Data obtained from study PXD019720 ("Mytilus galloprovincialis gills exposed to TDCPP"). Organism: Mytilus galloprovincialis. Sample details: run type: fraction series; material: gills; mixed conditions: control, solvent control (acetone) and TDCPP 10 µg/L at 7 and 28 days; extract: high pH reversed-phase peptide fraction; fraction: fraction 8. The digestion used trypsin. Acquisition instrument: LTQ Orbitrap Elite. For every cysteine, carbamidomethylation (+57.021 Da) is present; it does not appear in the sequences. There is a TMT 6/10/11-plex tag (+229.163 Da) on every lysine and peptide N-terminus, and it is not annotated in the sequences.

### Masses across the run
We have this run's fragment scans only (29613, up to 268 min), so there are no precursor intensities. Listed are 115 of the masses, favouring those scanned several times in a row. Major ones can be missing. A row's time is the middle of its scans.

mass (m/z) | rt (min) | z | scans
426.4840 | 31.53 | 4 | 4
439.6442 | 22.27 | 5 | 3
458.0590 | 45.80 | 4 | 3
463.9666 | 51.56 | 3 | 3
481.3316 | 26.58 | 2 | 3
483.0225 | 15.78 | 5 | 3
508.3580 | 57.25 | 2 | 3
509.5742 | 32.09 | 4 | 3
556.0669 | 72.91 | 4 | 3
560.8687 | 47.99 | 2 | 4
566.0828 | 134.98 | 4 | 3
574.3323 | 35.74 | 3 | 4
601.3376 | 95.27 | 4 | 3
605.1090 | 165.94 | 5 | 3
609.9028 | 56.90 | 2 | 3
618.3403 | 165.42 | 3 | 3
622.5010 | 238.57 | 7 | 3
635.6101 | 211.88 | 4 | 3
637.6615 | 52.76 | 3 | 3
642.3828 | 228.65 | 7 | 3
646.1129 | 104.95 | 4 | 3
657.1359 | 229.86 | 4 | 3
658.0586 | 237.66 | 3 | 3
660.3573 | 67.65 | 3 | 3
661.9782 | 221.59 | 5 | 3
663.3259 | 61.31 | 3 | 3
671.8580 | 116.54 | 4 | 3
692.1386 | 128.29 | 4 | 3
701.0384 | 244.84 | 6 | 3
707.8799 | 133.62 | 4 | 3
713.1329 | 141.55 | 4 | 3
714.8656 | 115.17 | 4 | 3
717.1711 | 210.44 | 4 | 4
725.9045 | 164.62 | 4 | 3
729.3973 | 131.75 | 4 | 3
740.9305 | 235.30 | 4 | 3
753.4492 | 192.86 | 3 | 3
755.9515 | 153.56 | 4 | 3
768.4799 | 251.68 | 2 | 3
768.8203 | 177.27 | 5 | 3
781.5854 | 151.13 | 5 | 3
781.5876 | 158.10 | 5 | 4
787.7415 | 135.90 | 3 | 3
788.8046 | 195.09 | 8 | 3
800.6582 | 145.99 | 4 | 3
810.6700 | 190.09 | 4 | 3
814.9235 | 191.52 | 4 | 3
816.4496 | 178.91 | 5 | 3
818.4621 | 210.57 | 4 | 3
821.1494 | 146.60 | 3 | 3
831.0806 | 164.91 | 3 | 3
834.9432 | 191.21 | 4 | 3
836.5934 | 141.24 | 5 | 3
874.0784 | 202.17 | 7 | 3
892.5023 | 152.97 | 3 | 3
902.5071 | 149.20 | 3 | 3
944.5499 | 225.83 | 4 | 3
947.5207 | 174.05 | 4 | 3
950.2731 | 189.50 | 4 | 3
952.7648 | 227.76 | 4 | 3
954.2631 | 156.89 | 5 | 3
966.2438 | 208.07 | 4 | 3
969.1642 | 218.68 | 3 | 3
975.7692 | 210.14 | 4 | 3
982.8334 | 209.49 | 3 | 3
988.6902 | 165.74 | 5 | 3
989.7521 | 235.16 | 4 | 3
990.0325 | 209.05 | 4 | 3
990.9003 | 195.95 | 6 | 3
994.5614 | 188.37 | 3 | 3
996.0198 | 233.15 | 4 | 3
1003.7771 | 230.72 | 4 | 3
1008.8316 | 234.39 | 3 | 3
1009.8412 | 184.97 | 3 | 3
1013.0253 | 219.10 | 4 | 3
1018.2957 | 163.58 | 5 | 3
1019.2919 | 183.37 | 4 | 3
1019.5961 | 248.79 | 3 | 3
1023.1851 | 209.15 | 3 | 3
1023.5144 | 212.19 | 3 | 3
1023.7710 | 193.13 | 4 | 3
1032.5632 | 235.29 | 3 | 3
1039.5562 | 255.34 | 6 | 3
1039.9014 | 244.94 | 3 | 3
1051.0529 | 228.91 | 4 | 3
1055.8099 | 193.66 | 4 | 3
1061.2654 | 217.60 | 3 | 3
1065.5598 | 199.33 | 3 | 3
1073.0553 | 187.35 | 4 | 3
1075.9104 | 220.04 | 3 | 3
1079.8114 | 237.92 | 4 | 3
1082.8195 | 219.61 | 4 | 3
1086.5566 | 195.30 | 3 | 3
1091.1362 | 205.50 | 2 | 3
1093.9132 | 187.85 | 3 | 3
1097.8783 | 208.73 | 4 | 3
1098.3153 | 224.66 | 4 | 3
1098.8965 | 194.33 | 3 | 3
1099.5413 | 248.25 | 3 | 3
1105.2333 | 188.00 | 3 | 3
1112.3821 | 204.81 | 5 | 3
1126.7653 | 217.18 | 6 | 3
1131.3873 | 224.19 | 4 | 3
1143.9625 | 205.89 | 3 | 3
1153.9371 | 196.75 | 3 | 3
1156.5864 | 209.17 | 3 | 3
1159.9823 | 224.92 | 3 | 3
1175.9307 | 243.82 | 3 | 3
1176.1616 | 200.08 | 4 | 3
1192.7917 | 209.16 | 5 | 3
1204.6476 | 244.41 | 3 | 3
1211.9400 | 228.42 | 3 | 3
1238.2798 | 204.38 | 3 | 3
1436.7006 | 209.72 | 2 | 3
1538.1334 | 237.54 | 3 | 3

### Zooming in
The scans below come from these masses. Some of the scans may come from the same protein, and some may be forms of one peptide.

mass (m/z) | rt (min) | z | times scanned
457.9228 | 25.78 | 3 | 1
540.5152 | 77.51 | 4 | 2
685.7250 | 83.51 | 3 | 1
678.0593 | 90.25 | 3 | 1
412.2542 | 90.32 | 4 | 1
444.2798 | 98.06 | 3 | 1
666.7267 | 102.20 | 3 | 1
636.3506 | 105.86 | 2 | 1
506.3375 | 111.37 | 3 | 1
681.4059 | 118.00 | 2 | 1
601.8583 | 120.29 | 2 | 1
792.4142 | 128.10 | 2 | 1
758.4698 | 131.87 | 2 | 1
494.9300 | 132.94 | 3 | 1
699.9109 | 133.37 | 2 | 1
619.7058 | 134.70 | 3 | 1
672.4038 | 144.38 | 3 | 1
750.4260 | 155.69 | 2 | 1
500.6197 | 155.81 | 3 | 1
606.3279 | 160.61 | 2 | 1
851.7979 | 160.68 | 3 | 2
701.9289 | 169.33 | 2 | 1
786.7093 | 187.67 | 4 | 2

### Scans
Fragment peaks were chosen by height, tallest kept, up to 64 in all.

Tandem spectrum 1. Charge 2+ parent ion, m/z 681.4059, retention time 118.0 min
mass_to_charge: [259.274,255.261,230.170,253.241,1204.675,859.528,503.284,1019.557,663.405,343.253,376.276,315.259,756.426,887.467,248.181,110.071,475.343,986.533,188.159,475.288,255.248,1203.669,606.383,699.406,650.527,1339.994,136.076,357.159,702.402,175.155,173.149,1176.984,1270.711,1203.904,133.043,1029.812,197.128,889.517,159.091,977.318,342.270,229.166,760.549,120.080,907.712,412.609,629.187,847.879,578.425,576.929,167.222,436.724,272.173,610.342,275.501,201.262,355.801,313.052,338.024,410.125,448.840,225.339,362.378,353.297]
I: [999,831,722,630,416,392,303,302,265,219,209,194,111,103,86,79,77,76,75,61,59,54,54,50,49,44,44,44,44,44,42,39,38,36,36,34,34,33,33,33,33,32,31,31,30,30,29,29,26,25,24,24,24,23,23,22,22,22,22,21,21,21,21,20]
Candidate: ICPVGMVK
Confidence in the match: 99%
Source protein: C2H2-type domain-containing protein (MGAL_10B001317, A0A8B6G865)
Assignments:
| m/z | ion |
|---|---|
| 376.276 | y1+ |
| 475.343 | y2+ |
| 606.383 | y3+ |
| 663.405 | y4+ |
| 859.528 | y6+ |
| 1019.557 | y7+ |
| 343.253 | b1+ |
| 503.284 | b2+ |
| 699.406 | b4+ |
| 756.426 | b5+ |
| 887.467 | b6+ |
| 986.533 | b7+ |
| 315.259 | a1+ |
| 475.288 | a2+ |
| 357.159 | internal CPV |
| 133.043 | immonium C(cam) |
| 230.170 | tag ion |

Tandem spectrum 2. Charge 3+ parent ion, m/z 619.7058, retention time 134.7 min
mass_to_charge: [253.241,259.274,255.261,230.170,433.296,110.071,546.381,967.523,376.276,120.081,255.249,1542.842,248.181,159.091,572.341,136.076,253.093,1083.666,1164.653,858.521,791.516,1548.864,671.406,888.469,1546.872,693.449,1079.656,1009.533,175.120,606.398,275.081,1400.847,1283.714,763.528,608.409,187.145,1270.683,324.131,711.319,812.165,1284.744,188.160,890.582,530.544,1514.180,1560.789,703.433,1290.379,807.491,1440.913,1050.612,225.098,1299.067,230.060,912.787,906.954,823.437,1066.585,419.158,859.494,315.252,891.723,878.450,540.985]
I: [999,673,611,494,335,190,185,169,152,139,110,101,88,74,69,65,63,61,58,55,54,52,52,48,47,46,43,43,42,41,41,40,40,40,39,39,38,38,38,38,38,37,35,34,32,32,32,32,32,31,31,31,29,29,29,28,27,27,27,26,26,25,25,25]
Candidate: KGFVCNFLGK
Confidence in the match: 99%
Source protein: Zonadhesin (MGAL_10B036615, A0A8B6D481)
Assignments:
| m/z | ion |
|---|---|
| 376.276 | y1+ |
| 433.296 | y2+ |
| 546.381 | y3+ |
| 693.449 | y4+ |
| 807.491 | y5+ |
| 967.523 | y6+ |
| 1066.585 | y7+ |
| 1270.683 | y9+ |
| 791.516 | b3+ |
| 890.582 | b4+ |
| 1050.612 | b5+ |
| 1164.653 | b6+ |
| 763.528 | a3+ |
| 120.081 | immonium F |
| 230.170 | tag ion |

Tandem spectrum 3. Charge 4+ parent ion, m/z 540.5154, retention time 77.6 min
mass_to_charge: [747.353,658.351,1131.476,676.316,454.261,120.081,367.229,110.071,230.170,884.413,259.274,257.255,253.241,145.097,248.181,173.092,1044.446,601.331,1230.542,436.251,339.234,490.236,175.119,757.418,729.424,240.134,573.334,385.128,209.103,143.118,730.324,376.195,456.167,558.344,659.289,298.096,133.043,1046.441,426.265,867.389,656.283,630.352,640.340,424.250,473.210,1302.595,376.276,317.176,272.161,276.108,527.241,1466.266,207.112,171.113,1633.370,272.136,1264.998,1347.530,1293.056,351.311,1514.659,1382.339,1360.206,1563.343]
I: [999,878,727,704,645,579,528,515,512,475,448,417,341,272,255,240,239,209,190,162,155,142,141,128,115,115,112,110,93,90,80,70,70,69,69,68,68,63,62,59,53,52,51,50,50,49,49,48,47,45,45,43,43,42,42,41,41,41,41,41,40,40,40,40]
Candidate: HSFGVTAVSCHAWNSNR
Confidence in the match: 99%
Source protein: Arp2/3 complex 41 kDa subunit (MGAL_10B001412, A0A8B6FA18)
Assignments:
| m/z | ion |
|---|---|
| 175.119 | y1+ |
| 376.195 | y3+ |
| 490.236 | y4+ |
| 676.316 | y5+ |
| 747.353 | y6+ |
| 884.413 | y7+ |
| 1044.446 | y8+ |
| 1131.476 | y9+ |
| 1230.542 | y10+ |
| 367.229 | b1+ |
| 454.261 | b2+ |
| 601.331 | b3+ |
| 658.351 | b4+ |
| 757.418 | b5+ |
| 272.136 | y2-NH3+ |
| 473.210 | y4-NH3+ |
| 659.289 | y5-NH3+ |
| 730.324 | y6-NH3+ |
| 867.389 | y7-NH3+ |
| 436.251 | b2-H2O+ |
| 640.340 | b4-H2O+ |
| 339.234 | a1+ |
| 426.265 | a2+ |
| 573.334 | a3+ |
| 630.352 | a4+ |
| 729.424 | a5+ |
| 143.118 | internal AV-CO |
| 145.097 | internal TA-CO |
| 171.113 | internal AV |
| 173.092 | internal TA |
| 209.103 | internal HA |
| 272.161 | internal VTA |
| 298.096 | internal CH |
| 385.128 | internal SCH |
| 456.167 | internal SCHA |
| 110.071 | immonium H |
| 120.081 | immonium F |
| 133.043 | immonium C(cam) |
| 230.170 | tag ion |

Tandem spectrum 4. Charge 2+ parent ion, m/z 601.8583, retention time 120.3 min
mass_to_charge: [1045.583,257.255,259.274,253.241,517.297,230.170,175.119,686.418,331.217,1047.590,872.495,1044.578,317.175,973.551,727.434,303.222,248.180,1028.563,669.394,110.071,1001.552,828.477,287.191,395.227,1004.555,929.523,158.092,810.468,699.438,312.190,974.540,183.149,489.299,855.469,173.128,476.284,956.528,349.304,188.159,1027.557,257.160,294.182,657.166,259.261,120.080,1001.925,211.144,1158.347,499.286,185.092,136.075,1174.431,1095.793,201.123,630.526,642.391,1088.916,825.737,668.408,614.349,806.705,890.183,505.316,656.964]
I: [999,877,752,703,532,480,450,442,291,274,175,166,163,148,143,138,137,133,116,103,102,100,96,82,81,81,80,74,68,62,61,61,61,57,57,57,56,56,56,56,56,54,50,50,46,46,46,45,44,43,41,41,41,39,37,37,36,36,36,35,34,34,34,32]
Candidate: TWPLTTVR
Confidence in the match: 99%
Source protein: Talin (MGAL_10B081162, A0A8B6F0P5)
Assignments:
| m/z | ion |
|---|---|
| 175.119 | y1+ |
| 476.284 | y4+ |
| 686.418 | y6+ |
| 872.495 | y7+ |
| 331.217 | b1+ |
| 517.297 | b2+ |
| 614.349 | b3+ |
| 727.434 | b4+ |
| 828.477 | b5+ |
| 929.523 | b6+ |
| 158.092 | y1-NH3+ |
| 257.160 | y2-NH3+ |
| 668.408 | y6-H2O+ |
| 669.394 | y6-NH3+ |
| 855.469 | y7-NH3+ |
| 499.286 | b2-H2O+ |
| 810.468 | b5-H2O+ |
| 303.222 | a1+ |
| 489.299 | a2+ |
| 699.438 | a4+ |
| 294.182 | internal PLT-H2O |
| 312.190 | internal PLT |
| 230.170 | tag ion |

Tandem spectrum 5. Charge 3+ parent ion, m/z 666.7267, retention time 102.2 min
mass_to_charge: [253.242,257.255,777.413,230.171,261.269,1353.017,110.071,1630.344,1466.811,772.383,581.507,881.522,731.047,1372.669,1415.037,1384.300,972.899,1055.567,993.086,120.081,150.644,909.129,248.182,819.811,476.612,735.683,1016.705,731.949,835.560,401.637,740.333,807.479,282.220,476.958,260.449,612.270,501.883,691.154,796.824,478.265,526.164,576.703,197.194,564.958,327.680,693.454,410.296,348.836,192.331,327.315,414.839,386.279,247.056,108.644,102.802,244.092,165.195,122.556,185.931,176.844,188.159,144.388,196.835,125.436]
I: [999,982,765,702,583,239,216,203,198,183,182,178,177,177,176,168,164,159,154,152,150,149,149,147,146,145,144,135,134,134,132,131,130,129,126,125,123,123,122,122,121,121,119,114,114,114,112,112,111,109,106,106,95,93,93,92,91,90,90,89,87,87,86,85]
Candidate: ISIYTGKPGSCK
Confidence in the match: 35%
Source protein: Zonadhesin (MGAL_10B036615, A0A8B6D481), if the peptide is right
Assignments:
| m/z | ion |
|---|---|
| 777.413 | y5+ |
| 807.479 | b5+ |
| 731.949 | b10++ |
| 230.171 | tag ion |

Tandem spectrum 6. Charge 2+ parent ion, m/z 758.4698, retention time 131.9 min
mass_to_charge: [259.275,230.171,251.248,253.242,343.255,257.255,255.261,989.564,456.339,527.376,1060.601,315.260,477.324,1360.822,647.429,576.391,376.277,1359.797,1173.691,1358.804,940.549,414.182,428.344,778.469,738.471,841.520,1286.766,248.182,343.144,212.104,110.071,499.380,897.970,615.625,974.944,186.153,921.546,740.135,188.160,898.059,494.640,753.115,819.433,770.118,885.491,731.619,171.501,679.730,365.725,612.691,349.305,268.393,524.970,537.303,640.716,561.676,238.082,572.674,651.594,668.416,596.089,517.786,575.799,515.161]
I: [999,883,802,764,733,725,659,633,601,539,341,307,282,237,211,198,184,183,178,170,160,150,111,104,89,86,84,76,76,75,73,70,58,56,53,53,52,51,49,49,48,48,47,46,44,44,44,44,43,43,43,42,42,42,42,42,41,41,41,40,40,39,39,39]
Candidate: LIAPNMAVTK
Confidence in the match: 99%
Source protein: 4-hydroxy-2-oxoglutarate aldolase, mitochondrial (MGAL_10B085521, A0A8B6FW84)
Assignments:
| m/z | ion |
|---|---|
| 376.277 | y1+ |
| 477.324 | y2+ |
| 576.391 | y3+ |
| 647.429 | y4+ |
| 778.469 | y5+ |
| 989.564 | y7+ |
| 1060.601 | y8+ |
| 1173.691 | y9+ |
| 343.255 | b1+ |
| 456.339 | b2+ |
| 527.376 | b3+ |
| 738.471 | b5+ |
| 940.549 | b7+ |
| 315.260 | a1+ |
| 428.344 | a2+ |
| 499.380 | a3+ |
| 343.144 | internal PNM |
| 414.182 | internal APNM |
| 230.171 | tag ion |

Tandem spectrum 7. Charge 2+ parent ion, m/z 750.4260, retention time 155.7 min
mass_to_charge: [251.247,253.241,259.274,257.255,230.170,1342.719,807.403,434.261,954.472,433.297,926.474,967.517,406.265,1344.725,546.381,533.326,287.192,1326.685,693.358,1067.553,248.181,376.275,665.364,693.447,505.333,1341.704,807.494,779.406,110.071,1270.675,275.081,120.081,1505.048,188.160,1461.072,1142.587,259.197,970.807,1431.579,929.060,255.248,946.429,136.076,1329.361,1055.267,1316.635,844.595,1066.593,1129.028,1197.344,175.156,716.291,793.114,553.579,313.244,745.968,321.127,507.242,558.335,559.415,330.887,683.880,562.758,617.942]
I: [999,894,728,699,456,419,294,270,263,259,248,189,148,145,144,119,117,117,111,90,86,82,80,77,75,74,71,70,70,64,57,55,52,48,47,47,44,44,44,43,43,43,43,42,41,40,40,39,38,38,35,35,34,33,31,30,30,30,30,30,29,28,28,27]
Compared with scan 2, this peptide measures about 357.26 Da lighter. The peaks in common include scan 2's y1+, y2+, y3+, y4+, y5+, y6+ and y7+. Moved by the same mass: scan 2's b3+ to 434.261 (b2+ here), b4+ to 533.326 (b3+ here), b5+ to 693.358 (b4+ here), b6+ to 807.403 (b5+ here).
Candidate: GFVCNFLGK
Confidence in the match: 99%
Source protein: Zonadhesin (MGAL_10B036615, A0A8B6D481)
Assignments:
| m/z | ion |
|---|---|
| 376.275 | y1+ |
| 433.297 | y2+ |
| 546.381 | y3+ |
| 693.447 | y4+ |
| 807.494 | y5+ |
| 967.517 | y6+ |
| 1066.593 | y7+ |
| 287.192 | b1+ |
| 434.261 | b2+ |
| 533.326 | b3+ |
| 693.358 | b4+ |
| 807.403 | b5+ |
| 954.472 | b6+ |
| 1067.553 | b7+ |
| 259.197 | a1+ |
| 406.265 | a2+ |
| 505.333 | a3+ |
| 665.364 | a4+ |
| 779.406 | a5+ |
| 926.474 | a6+ |
| 120.081 | immonium F |
| 230.170 | tag ion |

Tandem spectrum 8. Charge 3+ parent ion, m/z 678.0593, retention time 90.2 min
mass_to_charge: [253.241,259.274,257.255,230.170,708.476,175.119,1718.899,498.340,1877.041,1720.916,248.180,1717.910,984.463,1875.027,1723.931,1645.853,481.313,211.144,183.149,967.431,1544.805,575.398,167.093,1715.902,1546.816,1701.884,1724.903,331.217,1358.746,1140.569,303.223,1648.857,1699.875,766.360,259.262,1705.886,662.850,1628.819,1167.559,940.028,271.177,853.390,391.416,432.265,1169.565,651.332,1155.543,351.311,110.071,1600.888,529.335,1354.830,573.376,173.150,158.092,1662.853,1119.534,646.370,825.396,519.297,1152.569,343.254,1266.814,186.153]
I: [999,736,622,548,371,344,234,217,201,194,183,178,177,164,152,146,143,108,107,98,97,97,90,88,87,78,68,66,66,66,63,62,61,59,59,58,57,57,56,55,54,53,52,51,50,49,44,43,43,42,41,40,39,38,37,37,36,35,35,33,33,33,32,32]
Candidate: TTSCSSNKPLPIIR
Confidence in the match: 99%
Source protein: Zonadhesin (MGAL_10B036615, A0A8B6D481)
Assignments:
| m/z | ion |
|---|---|
| 175.119 | y1+ |
| 498.340 | y4+ |
| 708.476 | y6+ |
| 1266.814 | y9+ |
| 1600.888 | y12+ |
| 331.217 | b1+ |
| 432.265 | b2+ |
| 519.297 | b3+ |
| 766.360 | b5+ |
| 853.390 | b6+ |
| 967.431 | b7+ |
| 662.850 | b8++ |
| 158.092 | y1-NH3+ |
| 271.177 | y2-NH3+ |
| 481.313 | y4-NH3+ |
| 303.223 | a1+ |
| 825.396 | a6+ |
| 646.370 | internal SSNK |
| 230.170 | tag ion |

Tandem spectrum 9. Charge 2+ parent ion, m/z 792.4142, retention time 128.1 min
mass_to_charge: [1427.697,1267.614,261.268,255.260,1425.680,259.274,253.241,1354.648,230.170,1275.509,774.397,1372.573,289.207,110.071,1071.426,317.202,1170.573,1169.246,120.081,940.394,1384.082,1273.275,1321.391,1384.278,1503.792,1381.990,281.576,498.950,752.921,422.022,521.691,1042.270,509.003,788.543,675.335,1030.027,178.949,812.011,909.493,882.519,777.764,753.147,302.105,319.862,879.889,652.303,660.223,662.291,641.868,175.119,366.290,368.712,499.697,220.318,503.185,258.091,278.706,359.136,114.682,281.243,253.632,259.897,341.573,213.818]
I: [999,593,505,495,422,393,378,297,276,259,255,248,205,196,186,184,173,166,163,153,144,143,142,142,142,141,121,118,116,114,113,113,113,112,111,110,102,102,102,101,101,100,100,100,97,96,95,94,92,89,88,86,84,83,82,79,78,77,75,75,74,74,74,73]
Candidate: SPCTVFVFNQR
Confidence in the match: 70%
Source protein: CUB domain-containing protein (MGAL_10B030630, A0A8B6BT11), if the peptide is right
Assignments:
| m/z | ion |
|---|---|
| 175.119 | y1+ |
| 909.493 | y7+ |
| 1170.573 | y9+ |
| 1267.614 | y10+ |
| 317.202 | b1+ |
| 675.335 | b4+ |
| 774.397 | b5+ |
| 289.207 | a1+ |
| 120.081 | immonium F |
| 230.170 | tag ion |

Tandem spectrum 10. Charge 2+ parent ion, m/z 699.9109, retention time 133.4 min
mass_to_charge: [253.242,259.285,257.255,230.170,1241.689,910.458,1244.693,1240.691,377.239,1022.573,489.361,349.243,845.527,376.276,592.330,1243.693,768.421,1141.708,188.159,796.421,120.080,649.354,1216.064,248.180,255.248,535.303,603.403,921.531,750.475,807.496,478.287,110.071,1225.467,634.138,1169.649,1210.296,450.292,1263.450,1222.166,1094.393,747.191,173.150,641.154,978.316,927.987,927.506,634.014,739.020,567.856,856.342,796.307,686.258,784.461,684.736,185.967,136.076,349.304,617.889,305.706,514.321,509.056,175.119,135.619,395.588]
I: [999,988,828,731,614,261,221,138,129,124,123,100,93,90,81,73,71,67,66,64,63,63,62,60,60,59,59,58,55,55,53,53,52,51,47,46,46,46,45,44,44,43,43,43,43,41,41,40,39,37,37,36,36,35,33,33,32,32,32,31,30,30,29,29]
Candidate: FTGGGFNLK
Confidence in the match: 99%
Source protein: Cilia- and flagella-associated protein 58 central coiled coil domain-containing protein (MGAL_10B051439, A0A8B6DNA9)
Assignments:
| m/z | ion |
|---|---|
| 376.276 | y1+ |
| 489.361 | y2+ |
| 603.403 | y3+ |
| 750.475 | y4+ |
| 807.496 | y5+ |
| 921.531 | y7+ |
| 1022.573 | y8+ |
| 377.239 | b1+ |
| 478.287 | b2+ |
| 535.303 | b3+ |
| 592.330 | b4+ |
| 649.354 | b5+ |
| 796.421 | b6+ |
| 910.458 | b7+ |
| 349.243 | a1+ |
| 450.292 | a2+ |
| 768.421 | a6+ |
| 120.080 | immonium F |
| 230.170 | tag ion |

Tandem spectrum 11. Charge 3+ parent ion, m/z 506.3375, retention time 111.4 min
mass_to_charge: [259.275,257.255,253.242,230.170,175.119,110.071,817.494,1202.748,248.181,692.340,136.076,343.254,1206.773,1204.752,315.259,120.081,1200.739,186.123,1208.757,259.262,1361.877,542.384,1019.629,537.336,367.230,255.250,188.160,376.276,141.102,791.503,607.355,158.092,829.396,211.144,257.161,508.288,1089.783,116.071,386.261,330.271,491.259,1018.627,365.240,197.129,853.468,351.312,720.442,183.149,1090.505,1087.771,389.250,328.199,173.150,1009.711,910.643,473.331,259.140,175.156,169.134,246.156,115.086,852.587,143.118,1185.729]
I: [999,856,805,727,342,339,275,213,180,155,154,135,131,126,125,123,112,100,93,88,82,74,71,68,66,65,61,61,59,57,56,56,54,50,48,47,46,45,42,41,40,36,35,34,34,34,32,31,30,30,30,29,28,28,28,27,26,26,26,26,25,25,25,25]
Candidate: IKPLVYAVR
Confidence in the match: 99%
Source protein: Speckle targeted PIP5K1A-regulated poly(A) polymerase (MGAL_10B014408, A0A8B6EVB3)
Assignments:
| m/z | ion |
|---|---|
| 175.119 | y1+ |
| 508.288 | y4+ |
| 607.355 | y5+ |
| 720.442 | y6+ |
| 817.494 | y7+ |
| 343.254 | b1+ |
| 910.643 | b4+ |
| 1009.711 | b5+ |
| 158.092 | y1-NH3+ |
| 257.161 | y2-NH3+ |
| 328.199 | y3-NH3+ |
| 491.259 | y4-NH3+ |
| 315.259 | a1+ |
| 136.076 | immonium Y |
| 230.170 | tag ion |

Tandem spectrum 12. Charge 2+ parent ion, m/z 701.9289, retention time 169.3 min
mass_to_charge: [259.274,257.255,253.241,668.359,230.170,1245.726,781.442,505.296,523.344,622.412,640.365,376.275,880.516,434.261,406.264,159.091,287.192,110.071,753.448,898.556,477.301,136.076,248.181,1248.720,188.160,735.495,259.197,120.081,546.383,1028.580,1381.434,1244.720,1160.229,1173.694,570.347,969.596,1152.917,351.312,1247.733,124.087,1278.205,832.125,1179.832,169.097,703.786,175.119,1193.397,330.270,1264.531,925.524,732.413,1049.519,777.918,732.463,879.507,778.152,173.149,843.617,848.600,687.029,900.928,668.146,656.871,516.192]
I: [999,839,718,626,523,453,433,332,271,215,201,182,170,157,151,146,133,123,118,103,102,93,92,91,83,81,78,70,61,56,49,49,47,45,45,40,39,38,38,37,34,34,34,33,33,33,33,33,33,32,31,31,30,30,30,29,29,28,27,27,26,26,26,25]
Candidate: GFAYIVFK
Confidence in the match: 99%
Source protein: Nucleolin (MGAL_10B047439, A0A8B6EPX2)
Assignments:
| m/z | ion |
|---|---|
| 376.275 | y1+ |
| 523.344 | y2+ |
| 622.412 | y3+ |
| 735.495 | y4+ |
| 898.556 | y5+ |
| 969.596 | y6+ |
| 287.192 | b1+ |
| 434.261 | b2+ |
| 505.296 | b3+ |
| 668.359 | b4+ |
| 781.442 | b5+ |
| 880.516 | b6+ |
| 259.197 | a1+ |
| 406.264 | a2+ |
| 477.301 | a3+ |
| 640.365 | a4+ |
| 753.448 | a5+ |
| 120.081 | immonium F |
| 136.076 | immonium Y |
| 230.170 | tag ion |

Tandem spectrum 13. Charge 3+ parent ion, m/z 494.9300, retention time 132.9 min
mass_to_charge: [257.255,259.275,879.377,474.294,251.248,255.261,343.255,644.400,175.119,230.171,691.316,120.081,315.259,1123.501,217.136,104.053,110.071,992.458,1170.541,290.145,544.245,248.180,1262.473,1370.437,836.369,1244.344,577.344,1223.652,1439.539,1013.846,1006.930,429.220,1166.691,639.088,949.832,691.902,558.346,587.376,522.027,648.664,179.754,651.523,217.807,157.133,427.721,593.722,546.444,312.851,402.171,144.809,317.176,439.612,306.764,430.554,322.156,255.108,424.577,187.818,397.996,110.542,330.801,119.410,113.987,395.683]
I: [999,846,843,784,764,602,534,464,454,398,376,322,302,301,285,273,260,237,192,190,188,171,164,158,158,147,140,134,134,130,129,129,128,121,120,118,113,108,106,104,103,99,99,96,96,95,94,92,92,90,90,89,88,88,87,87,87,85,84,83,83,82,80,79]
Candidate: LMIGMFDRDR
Confidence in the match: 99%
Source protein: EF-hand domain-containing protein (MGAL_10B069027, A0A8B6C1I8)
Assignments:
| m/z | ion |
|---|---|
| 175.119 | y1+ |
| 290.145 | y2+ |
| 343.255 | b1+ |
| 474.294 | b2+ |
| 587.376 | b3+ |
| 644.400 | b4+ |
| 429.220 | y3-NH3+ |
| 544.245 | y4-NH3+ |
| 691.316 | y5-NH3+ |
| 879.377 | y7-NH3+ |
| 992.458 | y8-NH3+ |
| 1123.501 | y9-NH3+ |
| 315.259 | a1+ |
| 104.053 | immonium M |
| 120.081 | immonium F |
| 230.171 | tag ion |

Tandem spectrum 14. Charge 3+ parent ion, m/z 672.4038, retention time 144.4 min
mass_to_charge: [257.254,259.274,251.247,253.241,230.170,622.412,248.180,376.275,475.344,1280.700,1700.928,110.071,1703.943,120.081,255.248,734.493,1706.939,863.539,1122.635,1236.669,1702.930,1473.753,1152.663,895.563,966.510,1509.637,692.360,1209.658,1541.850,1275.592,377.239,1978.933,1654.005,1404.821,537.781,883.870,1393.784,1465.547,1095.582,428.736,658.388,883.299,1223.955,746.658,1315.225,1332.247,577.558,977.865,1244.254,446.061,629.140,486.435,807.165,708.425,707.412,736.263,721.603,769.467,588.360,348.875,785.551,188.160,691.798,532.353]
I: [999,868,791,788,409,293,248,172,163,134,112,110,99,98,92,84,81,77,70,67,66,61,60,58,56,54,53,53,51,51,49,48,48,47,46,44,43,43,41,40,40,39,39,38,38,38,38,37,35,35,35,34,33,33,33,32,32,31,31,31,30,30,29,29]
Candidate: FKEMQSALFVK
Confidence in the match: 99%
Source protein: IF rod domain-containing protein (MGAL_10B045472, A0A8B6FYZ0)
Assignments:
| m/z | ion |
|---|---|
| 376.275 | y1+ |
| 475.344 | y2+ |
| 622.412 | y3+ |
| 1152.663 | y8+ |
| 377.239 | b1+ |
| 734.493 | b2+ |
| 863.539 | b3+ |
| 1122.635 | b5+ |
| 1209.658 | b6+ |
| 1280.700 | b7+ |
| 1393.784 | b8+ |
| 120.081 | immonium F |
| 230.170 | tag ion |

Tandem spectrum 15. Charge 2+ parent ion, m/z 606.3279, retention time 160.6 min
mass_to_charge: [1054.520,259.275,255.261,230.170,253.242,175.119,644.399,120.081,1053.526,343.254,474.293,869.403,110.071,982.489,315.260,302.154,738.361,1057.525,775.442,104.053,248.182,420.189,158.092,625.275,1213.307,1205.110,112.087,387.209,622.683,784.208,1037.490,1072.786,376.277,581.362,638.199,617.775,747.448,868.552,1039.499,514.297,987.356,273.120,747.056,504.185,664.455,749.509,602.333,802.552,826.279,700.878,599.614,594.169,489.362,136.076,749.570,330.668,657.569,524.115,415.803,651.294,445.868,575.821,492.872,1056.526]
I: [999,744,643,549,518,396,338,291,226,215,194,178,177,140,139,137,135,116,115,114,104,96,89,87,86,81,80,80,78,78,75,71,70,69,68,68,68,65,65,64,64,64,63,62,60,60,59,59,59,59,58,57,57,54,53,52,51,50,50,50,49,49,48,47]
Compared with scan 13, this peptide measures about 271.13 Da lighter. Recurring here: that scan's b1+, b2+, b4+ and y1+.
Candidate: LMIGMFDR
Confidence in the match: 99%
Source protein: EF-hand domain-containing protein (MGAL_10B069027, A0A8B6C1I8)
Assignments:
| m/z | ion |
|---|---|
| 175.119 | y1+ |
| 625.275 | y5+ |
| 738.361 | y6+ |
| 869.403 | y7+ |
| 343.254 | b1+ |
| 474.293 | b2+ |
| 644.399 | b4+ |
| 775.442 | b5+ |
| 158.092 | y1-NH3+ |
| 273.120 | y2-NH3+ |
| 420.189 | y3-NH3+ |
| 315.260 | a1+ |
| 747.448 | a5+ |
| 302.154 | internal MIG |
| 104.053 | immonium M |
| 112.087 | immonium R-NH3 |
| 120.081 | immonium F |
| 230.170 | tag ion |

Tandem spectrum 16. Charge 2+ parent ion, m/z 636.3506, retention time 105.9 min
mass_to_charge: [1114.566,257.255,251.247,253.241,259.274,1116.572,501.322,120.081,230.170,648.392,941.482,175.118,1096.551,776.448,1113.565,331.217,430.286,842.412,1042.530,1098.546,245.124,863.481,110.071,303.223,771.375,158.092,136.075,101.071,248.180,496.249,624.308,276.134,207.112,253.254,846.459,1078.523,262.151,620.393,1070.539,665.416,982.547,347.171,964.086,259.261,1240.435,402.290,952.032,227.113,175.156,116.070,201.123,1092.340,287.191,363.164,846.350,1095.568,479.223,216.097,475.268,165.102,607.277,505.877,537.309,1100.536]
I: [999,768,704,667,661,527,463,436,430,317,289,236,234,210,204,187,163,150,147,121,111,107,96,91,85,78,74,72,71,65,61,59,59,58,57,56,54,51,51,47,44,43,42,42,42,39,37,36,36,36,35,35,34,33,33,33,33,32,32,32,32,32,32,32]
Candidate: TVAFQSFSR
Confidence in the match: 99%
Source protein: IF rod domain-containing protein (MGAL_10B045472, A0A8B6FYZ0)
Assignments:
| m/z | ion |
|---|---|
| 175.118 | y1+ |
| 262.151 | y2+ |
| 496.249 | y4+ |
| 624.308 | y5+ |
| 771.375 | y6+ |
| 842.412 | y7+ |
| 941.482 | y8+ |
| 331.217 | b1+ |
| 430.286 | b2+ |
| 501.322 | b3+ |
| 648.392 | b4+ |
| 776.448 | b5+ |
| 863.481 | b6+ |
| 158.092 | y1-NH3+ |
| 245.124 | y2-NH3+ |
| 479.223 | y4-NH3+ |
| 607.277 | y5-NH3+ |
| 846.459 | b6-NH3+ |
| 303.223 | a1+ |
| 402.290 | a2+ |
| 620.393 | a4+ |
| 347.171 | internal AFQ |
| 363.164 | internal FQS |
| 101.071 | immonium Q |
| 120.081 | immonium F |
| 230.170 | tag ion |

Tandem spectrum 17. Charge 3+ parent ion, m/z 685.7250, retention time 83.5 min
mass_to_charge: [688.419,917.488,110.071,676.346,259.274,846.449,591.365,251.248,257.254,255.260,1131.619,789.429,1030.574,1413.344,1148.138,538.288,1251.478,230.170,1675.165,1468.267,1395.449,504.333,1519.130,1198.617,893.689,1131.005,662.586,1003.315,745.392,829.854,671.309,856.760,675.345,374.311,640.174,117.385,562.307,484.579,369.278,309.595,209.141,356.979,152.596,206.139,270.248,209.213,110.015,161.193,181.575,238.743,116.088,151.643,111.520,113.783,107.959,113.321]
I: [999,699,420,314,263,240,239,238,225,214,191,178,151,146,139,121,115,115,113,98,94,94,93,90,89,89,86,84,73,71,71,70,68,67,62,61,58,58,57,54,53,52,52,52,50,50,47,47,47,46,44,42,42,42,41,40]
Candidate: STSGGGIGAITVHPSQK
Confidence in the match: 99%
Source protein: Cilia- and flagella-associated protein 44 (MGAL_10B009366, A0A8B6HGZ8)
Assignments:
| m/z | ion |
|---|---|
| 504.333 | y2+ |
| 591.365 | y3+ |
| 688.419 | y4+ |
| 562.307 | b4+ |
| 676.346 | b6+ |
| 789.429 | b7+ |
| 846.449 | b8+ |
| 917.488 | b9+ |
| 1030.574 | b10+ |
| 1131.619 | b11+ |
| 110.071 | immonium H |
| 230.170 | tag ion |

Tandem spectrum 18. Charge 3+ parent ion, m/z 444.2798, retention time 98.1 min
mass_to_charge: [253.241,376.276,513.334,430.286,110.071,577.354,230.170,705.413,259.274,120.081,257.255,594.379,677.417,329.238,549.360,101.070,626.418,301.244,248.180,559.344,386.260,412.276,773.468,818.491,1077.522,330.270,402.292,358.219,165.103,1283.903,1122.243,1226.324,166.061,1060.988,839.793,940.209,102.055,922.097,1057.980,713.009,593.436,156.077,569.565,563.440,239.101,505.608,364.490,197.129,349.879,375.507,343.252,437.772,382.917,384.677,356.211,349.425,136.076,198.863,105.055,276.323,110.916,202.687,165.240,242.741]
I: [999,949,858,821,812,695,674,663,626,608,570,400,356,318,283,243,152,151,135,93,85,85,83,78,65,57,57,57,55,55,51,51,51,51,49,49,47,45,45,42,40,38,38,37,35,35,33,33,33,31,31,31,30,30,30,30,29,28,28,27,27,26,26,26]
Candidate: VTFQIHK
Confidence in the match: 99%
Source protein: Putative C1q domain containing protein MgC1q19 (MgC1q19, F0V456)
Assignments:
| m/z | ion |
|---|---|
| 376.276 | y1+ |
| 513.334 | y2+ |
| 626.418 | y3+ |
| 329.238 | b1+ |
| 430.286 | b2+ |
| 577.354 | b3+ |
| 705.413 | b4+ |
| 818.491 | b5+ |
| 412.276 | b2-H2O+ |
| 559.344 | b3-H2O+ |
| 301.244 | a1+ |
| 402.292 | a2+ |
| 549.360 | a3+ |
| 677.417 | a4+ |
| 101.070 | immonium Q |
| 110.071 | immonium H |
| 120.081 | immonium F |
| 230.170 | tag ion |

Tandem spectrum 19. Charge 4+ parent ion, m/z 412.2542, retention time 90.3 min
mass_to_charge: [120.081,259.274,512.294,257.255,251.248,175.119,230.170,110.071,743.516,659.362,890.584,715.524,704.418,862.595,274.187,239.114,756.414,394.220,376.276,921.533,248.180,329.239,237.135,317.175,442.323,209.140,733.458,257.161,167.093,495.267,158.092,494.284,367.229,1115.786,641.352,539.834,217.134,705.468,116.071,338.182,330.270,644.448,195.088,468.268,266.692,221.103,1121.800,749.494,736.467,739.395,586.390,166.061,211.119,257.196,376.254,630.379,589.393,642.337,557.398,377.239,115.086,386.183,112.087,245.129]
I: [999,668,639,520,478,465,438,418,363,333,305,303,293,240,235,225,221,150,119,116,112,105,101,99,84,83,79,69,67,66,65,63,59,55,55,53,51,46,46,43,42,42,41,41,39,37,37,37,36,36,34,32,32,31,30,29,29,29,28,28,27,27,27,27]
Candidate: KGVFPFTHVR
Confidence in the match: 99%
Source protein: Proto-oncogene C-crk (MGAL_10B014423, A0A8B6EKI7)
Assignments:
| m/z | ion |
|---|---|
| 175.119 | y1+ |
| 274.187 | y2+ |
| 512.294 | y4+ |
| 659.362 | y5+ |
| 756.414 | y6+ |
| 644.448 | b2+ |
| 743.516 | b3+ |
| 890.584 | b4+ |
| 158.092 | y1-NH3+ |
| 257.161 | y2-NH3+ |
| 394.220 | y3-NH3+ |
| 494.284 | y4-H2O+ |
| 495.267 | y4-NH3+ |
| 641.352 | y5-H2O+ |
| 642.337 | y5-NH3+ |
| 715.524 | a3+ |
| 862.595 | a4+ |
| 209.140 | internal HV-CO |
| 211.119 | internal TH-CO |
| 217.134 | internal FP-CO |
| 221.103 | internal TH-H2O |
| 237.135 | internal HV |
| 239.114 | internal TH |
| 245.129 | internal FP |
| 338.182 | internal THV |
| 386.183 | internal FTH |
| 110.071 | immonium H |
| 112.087 | immonium R-NH3 |
| 120.081 | immonium F |
| 230.170 | tag ion |

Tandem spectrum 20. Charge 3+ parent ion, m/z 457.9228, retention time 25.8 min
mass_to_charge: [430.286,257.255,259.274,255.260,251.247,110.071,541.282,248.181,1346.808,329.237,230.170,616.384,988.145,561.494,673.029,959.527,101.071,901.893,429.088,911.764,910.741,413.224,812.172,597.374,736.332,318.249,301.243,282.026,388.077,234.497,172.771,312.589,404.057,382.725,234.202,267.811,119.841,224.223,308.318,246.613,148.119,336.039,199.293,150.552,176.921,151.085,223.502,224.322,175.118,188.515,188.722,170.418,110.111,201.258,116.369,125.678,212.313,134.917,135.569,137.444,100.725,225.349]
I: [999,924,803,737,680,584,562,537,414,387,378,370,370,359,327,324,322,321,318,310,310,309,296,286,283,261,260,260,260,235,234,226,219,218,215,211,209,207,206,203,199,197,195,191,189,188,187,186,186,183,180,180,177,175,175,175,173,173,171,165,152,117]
Candidate: VTVSSQQHTR
Confidence in the match: 99%
Source protein: Deleted in lung and esophageal cancer protein 1 (MGAL_10B017190, A0A8B6CZ47)
Assignments:
| m/z | ion |
|---|---|
| 175.118 | y1+ |
| 413.224 | y3+ |
| 541.282 | y4+ |
| 329.237 | b1+ |
| 430.286 | b2+ |
| 616.384 | b4+ |
| 959.527 | b7+ |
| 301.243 | a1+ |
| 101.071 | immonium Q |
| 110.071 | immonium H |
| 230.170 | tag ion |

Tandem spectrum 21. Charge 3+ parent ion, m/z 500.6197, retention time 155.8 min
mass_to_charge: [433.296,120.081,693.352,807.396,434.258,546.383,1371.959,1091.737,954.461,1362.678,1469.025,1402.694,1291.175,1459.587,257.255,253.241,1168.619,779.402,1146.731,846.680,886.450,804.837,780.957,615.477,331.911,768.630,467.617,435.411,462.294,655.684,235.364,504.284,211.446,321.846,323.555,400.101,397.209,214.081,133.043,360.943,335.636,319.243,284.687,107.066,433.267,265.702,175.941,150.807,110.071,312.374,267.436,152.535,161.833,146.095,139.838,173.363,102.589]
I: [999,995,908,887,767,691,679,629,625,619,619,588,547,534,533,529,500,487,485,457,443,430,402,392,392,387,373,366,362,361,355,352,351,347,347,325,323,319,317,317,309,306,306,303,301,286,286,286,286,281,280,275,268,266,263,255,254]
The same neutral mass as scan 7, at another charge and at about the same time. Recurring here: that scan's b2+, b4+, b5+, b6+, y2+ and y3+.
Candidate: GFVCNFLGK
Confidence in the match: 99%
Source protein: Zonadhesin (MGAL_10B036615, A0A8B6D481)
Assignments:
| m/z | ion |
|---|---|
| 433.296 | y2+ |
| 546.383 | y3+ |
| 434.258 | b2+ |
| 693.352 | b4+ |
| 807.396 | b5+ |
| 954.461 | b6+ |
| 779.402 | a5+ |
| 120.081 | immonium F |
| 133.043 | immonium C(cam) |

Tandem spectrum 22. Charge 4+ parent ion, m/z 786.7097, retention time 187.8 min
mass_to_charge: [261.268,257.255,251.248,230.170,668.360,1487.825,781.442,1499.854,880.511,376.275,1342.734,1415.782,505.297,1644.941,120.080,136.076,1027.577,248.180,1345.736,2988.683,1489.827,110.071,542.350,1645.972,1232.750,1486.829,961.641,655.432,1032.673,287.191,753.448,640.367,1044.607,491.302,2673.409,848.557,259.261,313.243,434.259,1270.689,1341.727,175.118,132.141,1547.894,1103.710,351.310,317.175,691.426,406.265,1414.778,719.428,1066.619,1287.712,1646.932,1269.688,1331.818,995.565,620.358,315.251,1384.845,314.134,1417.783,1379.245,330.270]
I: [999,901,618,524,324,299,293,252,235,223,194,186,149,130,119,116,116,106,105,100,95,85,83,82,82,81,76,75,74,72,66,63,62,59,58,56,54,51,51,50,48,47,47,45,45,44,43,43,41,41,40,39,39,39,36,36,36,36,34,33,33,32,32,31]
Compared with scan 12, this peptide measures about 1740.97 Da heavier. Recurring here: that scan's b1+, b2+, b3+, b4+, b5+, b6+ and y1+.
Candidate: GFAYIVFKDPSEVEAALKDK
Confidence in the match: 99%
Source protein: Nucleolin (MGAL_10B047439, A0A8B6EPX2)
Assignments:
| m/z | ion |
|---|---|
| 376.275 | y1+ |
| 491.302 | y2+ |
| 848.557 | y3+ |
| 961.641 | y4+ |
| 1032.673 | y5+ |
| 1103.710 | y6+ |
| 1232.750 | y7+ |
| 1331.818 | y8+ |
| 1547.894 | y10+ |
| 1644.941 | y11+ |
| 287.191 | b1+ |
| 434.259 | b2+ |
| 505.297 | b3+ |
| 668.360 | b4+ |
| 781.442 | b5+ |
| 880.511 | b6+ |
| 1027.577 | b7+ |
| 1384.845 | b8+ |
| 1499.854 | b9+ |
| 406.265 | a2+ |
| 640.367 | a4+ |
| 753.448 | a5+ |
| 314.134 | internal PSE |
| 620.358 | internal FKD |
| 719.428 | internal VFKD |
| 120.080 | immonium F |
| 136.076 | immonium Y |
| 230.170 | tag ion |

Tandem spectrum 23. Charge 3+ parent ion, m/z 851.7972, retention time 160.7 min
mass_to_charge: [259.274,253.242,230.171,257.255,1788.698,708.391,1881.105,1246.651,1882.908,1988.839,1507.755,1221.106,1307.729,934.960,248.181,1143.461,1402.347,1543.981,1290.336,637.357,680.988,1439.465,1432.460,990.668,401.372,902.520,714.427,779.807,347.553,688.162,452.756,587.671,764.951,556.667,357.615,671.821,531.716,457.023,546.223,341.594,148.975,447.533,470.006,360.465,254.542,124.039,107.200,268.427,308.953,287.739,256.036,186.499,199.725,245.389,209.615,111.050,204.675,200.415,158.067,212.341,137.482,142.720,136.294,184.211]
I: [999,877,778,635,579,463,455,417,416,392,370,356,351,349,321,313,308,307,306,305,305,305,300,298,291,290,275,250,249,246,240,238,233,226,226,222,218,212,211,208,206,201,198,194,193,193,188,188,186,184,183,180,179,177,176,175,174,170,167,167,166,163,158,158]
Candidate: VINSATSCALATSQLVACTK
Confidence in the match: 50%
Source protein: Talin (MGAL_10B081162, A0A8B6F0P5), if the peptide is right
Assignments:
| m/z | ion |
|---|---|
| 637.357 | y3+ |
| 708.391 | y4+ |
| 1307.729 | y10+ |
| 714.427 | b5+ |
| 902.520 | b7+ |
| 1246.651 | b10+ |
| 230.171 | tag ion |

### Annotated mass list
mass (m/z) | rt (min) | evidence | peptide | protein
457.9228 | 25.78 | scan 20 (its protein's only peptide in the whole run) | VTVSSQQHTR | Deleted in lung and esophageal cancer protein 1 (A0A8B6CZ47) (rests on one peptide)
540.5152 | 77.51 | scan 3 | HSFGVTAVSCHAWNSNR | Arp2/3 complex 41 kDa subunit (A0A8B6FA18)
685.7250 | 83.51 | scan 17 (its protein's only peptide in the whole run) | STSGGGIGAITVHPSQK | Cilia- and flagella-associated protein 44 (A0A8B6HGZ8) (rests on one peptide)
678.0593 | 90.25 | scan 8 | TTSCSSNKPLPIIR | Zonadhesin (A0A8B6D481)
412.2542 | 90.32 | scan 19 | KGVFPFTHVR | Proto-oncogene C-crk (A0A8B6EKI7)
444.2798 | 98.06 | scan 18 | VTFQIHK | MgC1q19
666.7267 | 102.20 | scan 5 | ISIYTGKPGSCK (only a guess) | Zonadhesin (A0A8B6D481), if the peptide is right
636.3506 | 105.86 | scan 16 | TVAFQSFSR | IF rod domain-containing protein (A0A8B6FYZ0)
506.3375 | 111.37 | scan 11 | IKPLVYAVR | Speckle targeted PIP5K1A-regulated poly(A) polymerase (A0A8B6EVB3)
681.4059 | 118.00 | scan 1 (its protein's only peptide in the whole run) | ICPVGMVK | C2H2-type domain-containing protein (A0A8B6G865) (rests on one peptide)
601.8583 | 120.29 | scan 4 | TWPLTTVR | Talin (A0A8B6F0P5)
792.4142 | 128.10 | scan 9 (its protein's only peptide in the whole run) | SPCTVFVFNQR (uncertain) | CUB domain-containing protein (A0A8B6BT11), if the peptide is right (rests on one peptide)
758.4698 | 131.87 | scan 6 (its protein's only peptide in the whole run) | LIAPNMAVTK | 4-hydroxy-2-oxoglutarate aldolase, mitochondrial (A0A8B6FW84) (rests on one peptide)
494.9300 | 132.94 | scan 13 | LMIGMFDRDR | EF-hand domain-containing protein (A0A8B6C1I8)
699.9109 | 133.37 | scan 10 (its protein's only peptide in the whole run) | FTGGGFNLK | Cilia- and flagella-associated protein 58 central coiled coil domain-containing protein (A0A8B6DNA9) (rests on one peptide)
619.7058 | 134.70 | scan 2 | KGFVCNFLGK | Zonadhesin (A0A8B6D481)
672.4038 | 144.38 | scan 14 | FKEMQSALFVK | IF rod domain-containing protein (A0A8B6FYZ0)
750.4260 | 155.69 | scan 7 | GFVCNFLGK | Zonadhesin (A0A8B6D481)
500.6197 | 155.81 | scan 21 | GFVCNFLGK | Zonadhesin (A0A8B6D481)
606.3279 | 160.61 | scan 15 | LMIGMFDR | EF-hand domain-containing protein (A0A8B6C1I8)
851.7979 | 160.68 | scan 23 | VINSATSCALATSQLVACTK (uncertain) | Talin (A0A8B6F0P5), if the peptide is right
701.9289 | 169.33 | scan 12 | GFAYIVFK | Nucleolin (A0A8B6EPX2)
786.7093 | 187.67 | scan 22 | GFAYIVFKDPSEVEAALKDK | Nucleolin (A0A8B6EPX2)

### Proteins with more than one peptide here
- Scans 2, 7, 8 and 21: 3 peptides of Zonadhesin (MGAL_10B036615, A0A8B6D481). These scans cover residues 1133-1146 and 2018-2027 of its 2485 residues. Scan 5 may belong here too.
- Scans 12 and 22: 2 peptides of Nucleolin (MGAL_10B047439, A0A8B6EPX2). These scans cover residues 364-383 of its 569 residues.
- Scans 13 and 15: 2 peptides of EF-hand domain-containing protein (MGAL_10B069027, A0A8B6C1I8). These scans cover residues 45-54 of its 170 residues.
- Scans 14 and 16: 2 peptides of IF rod domain-containing protein (MGAL_10B045472, A0A8B6FYZ0). These scans cover residues 49-57 and 421-431 of its 519 residues.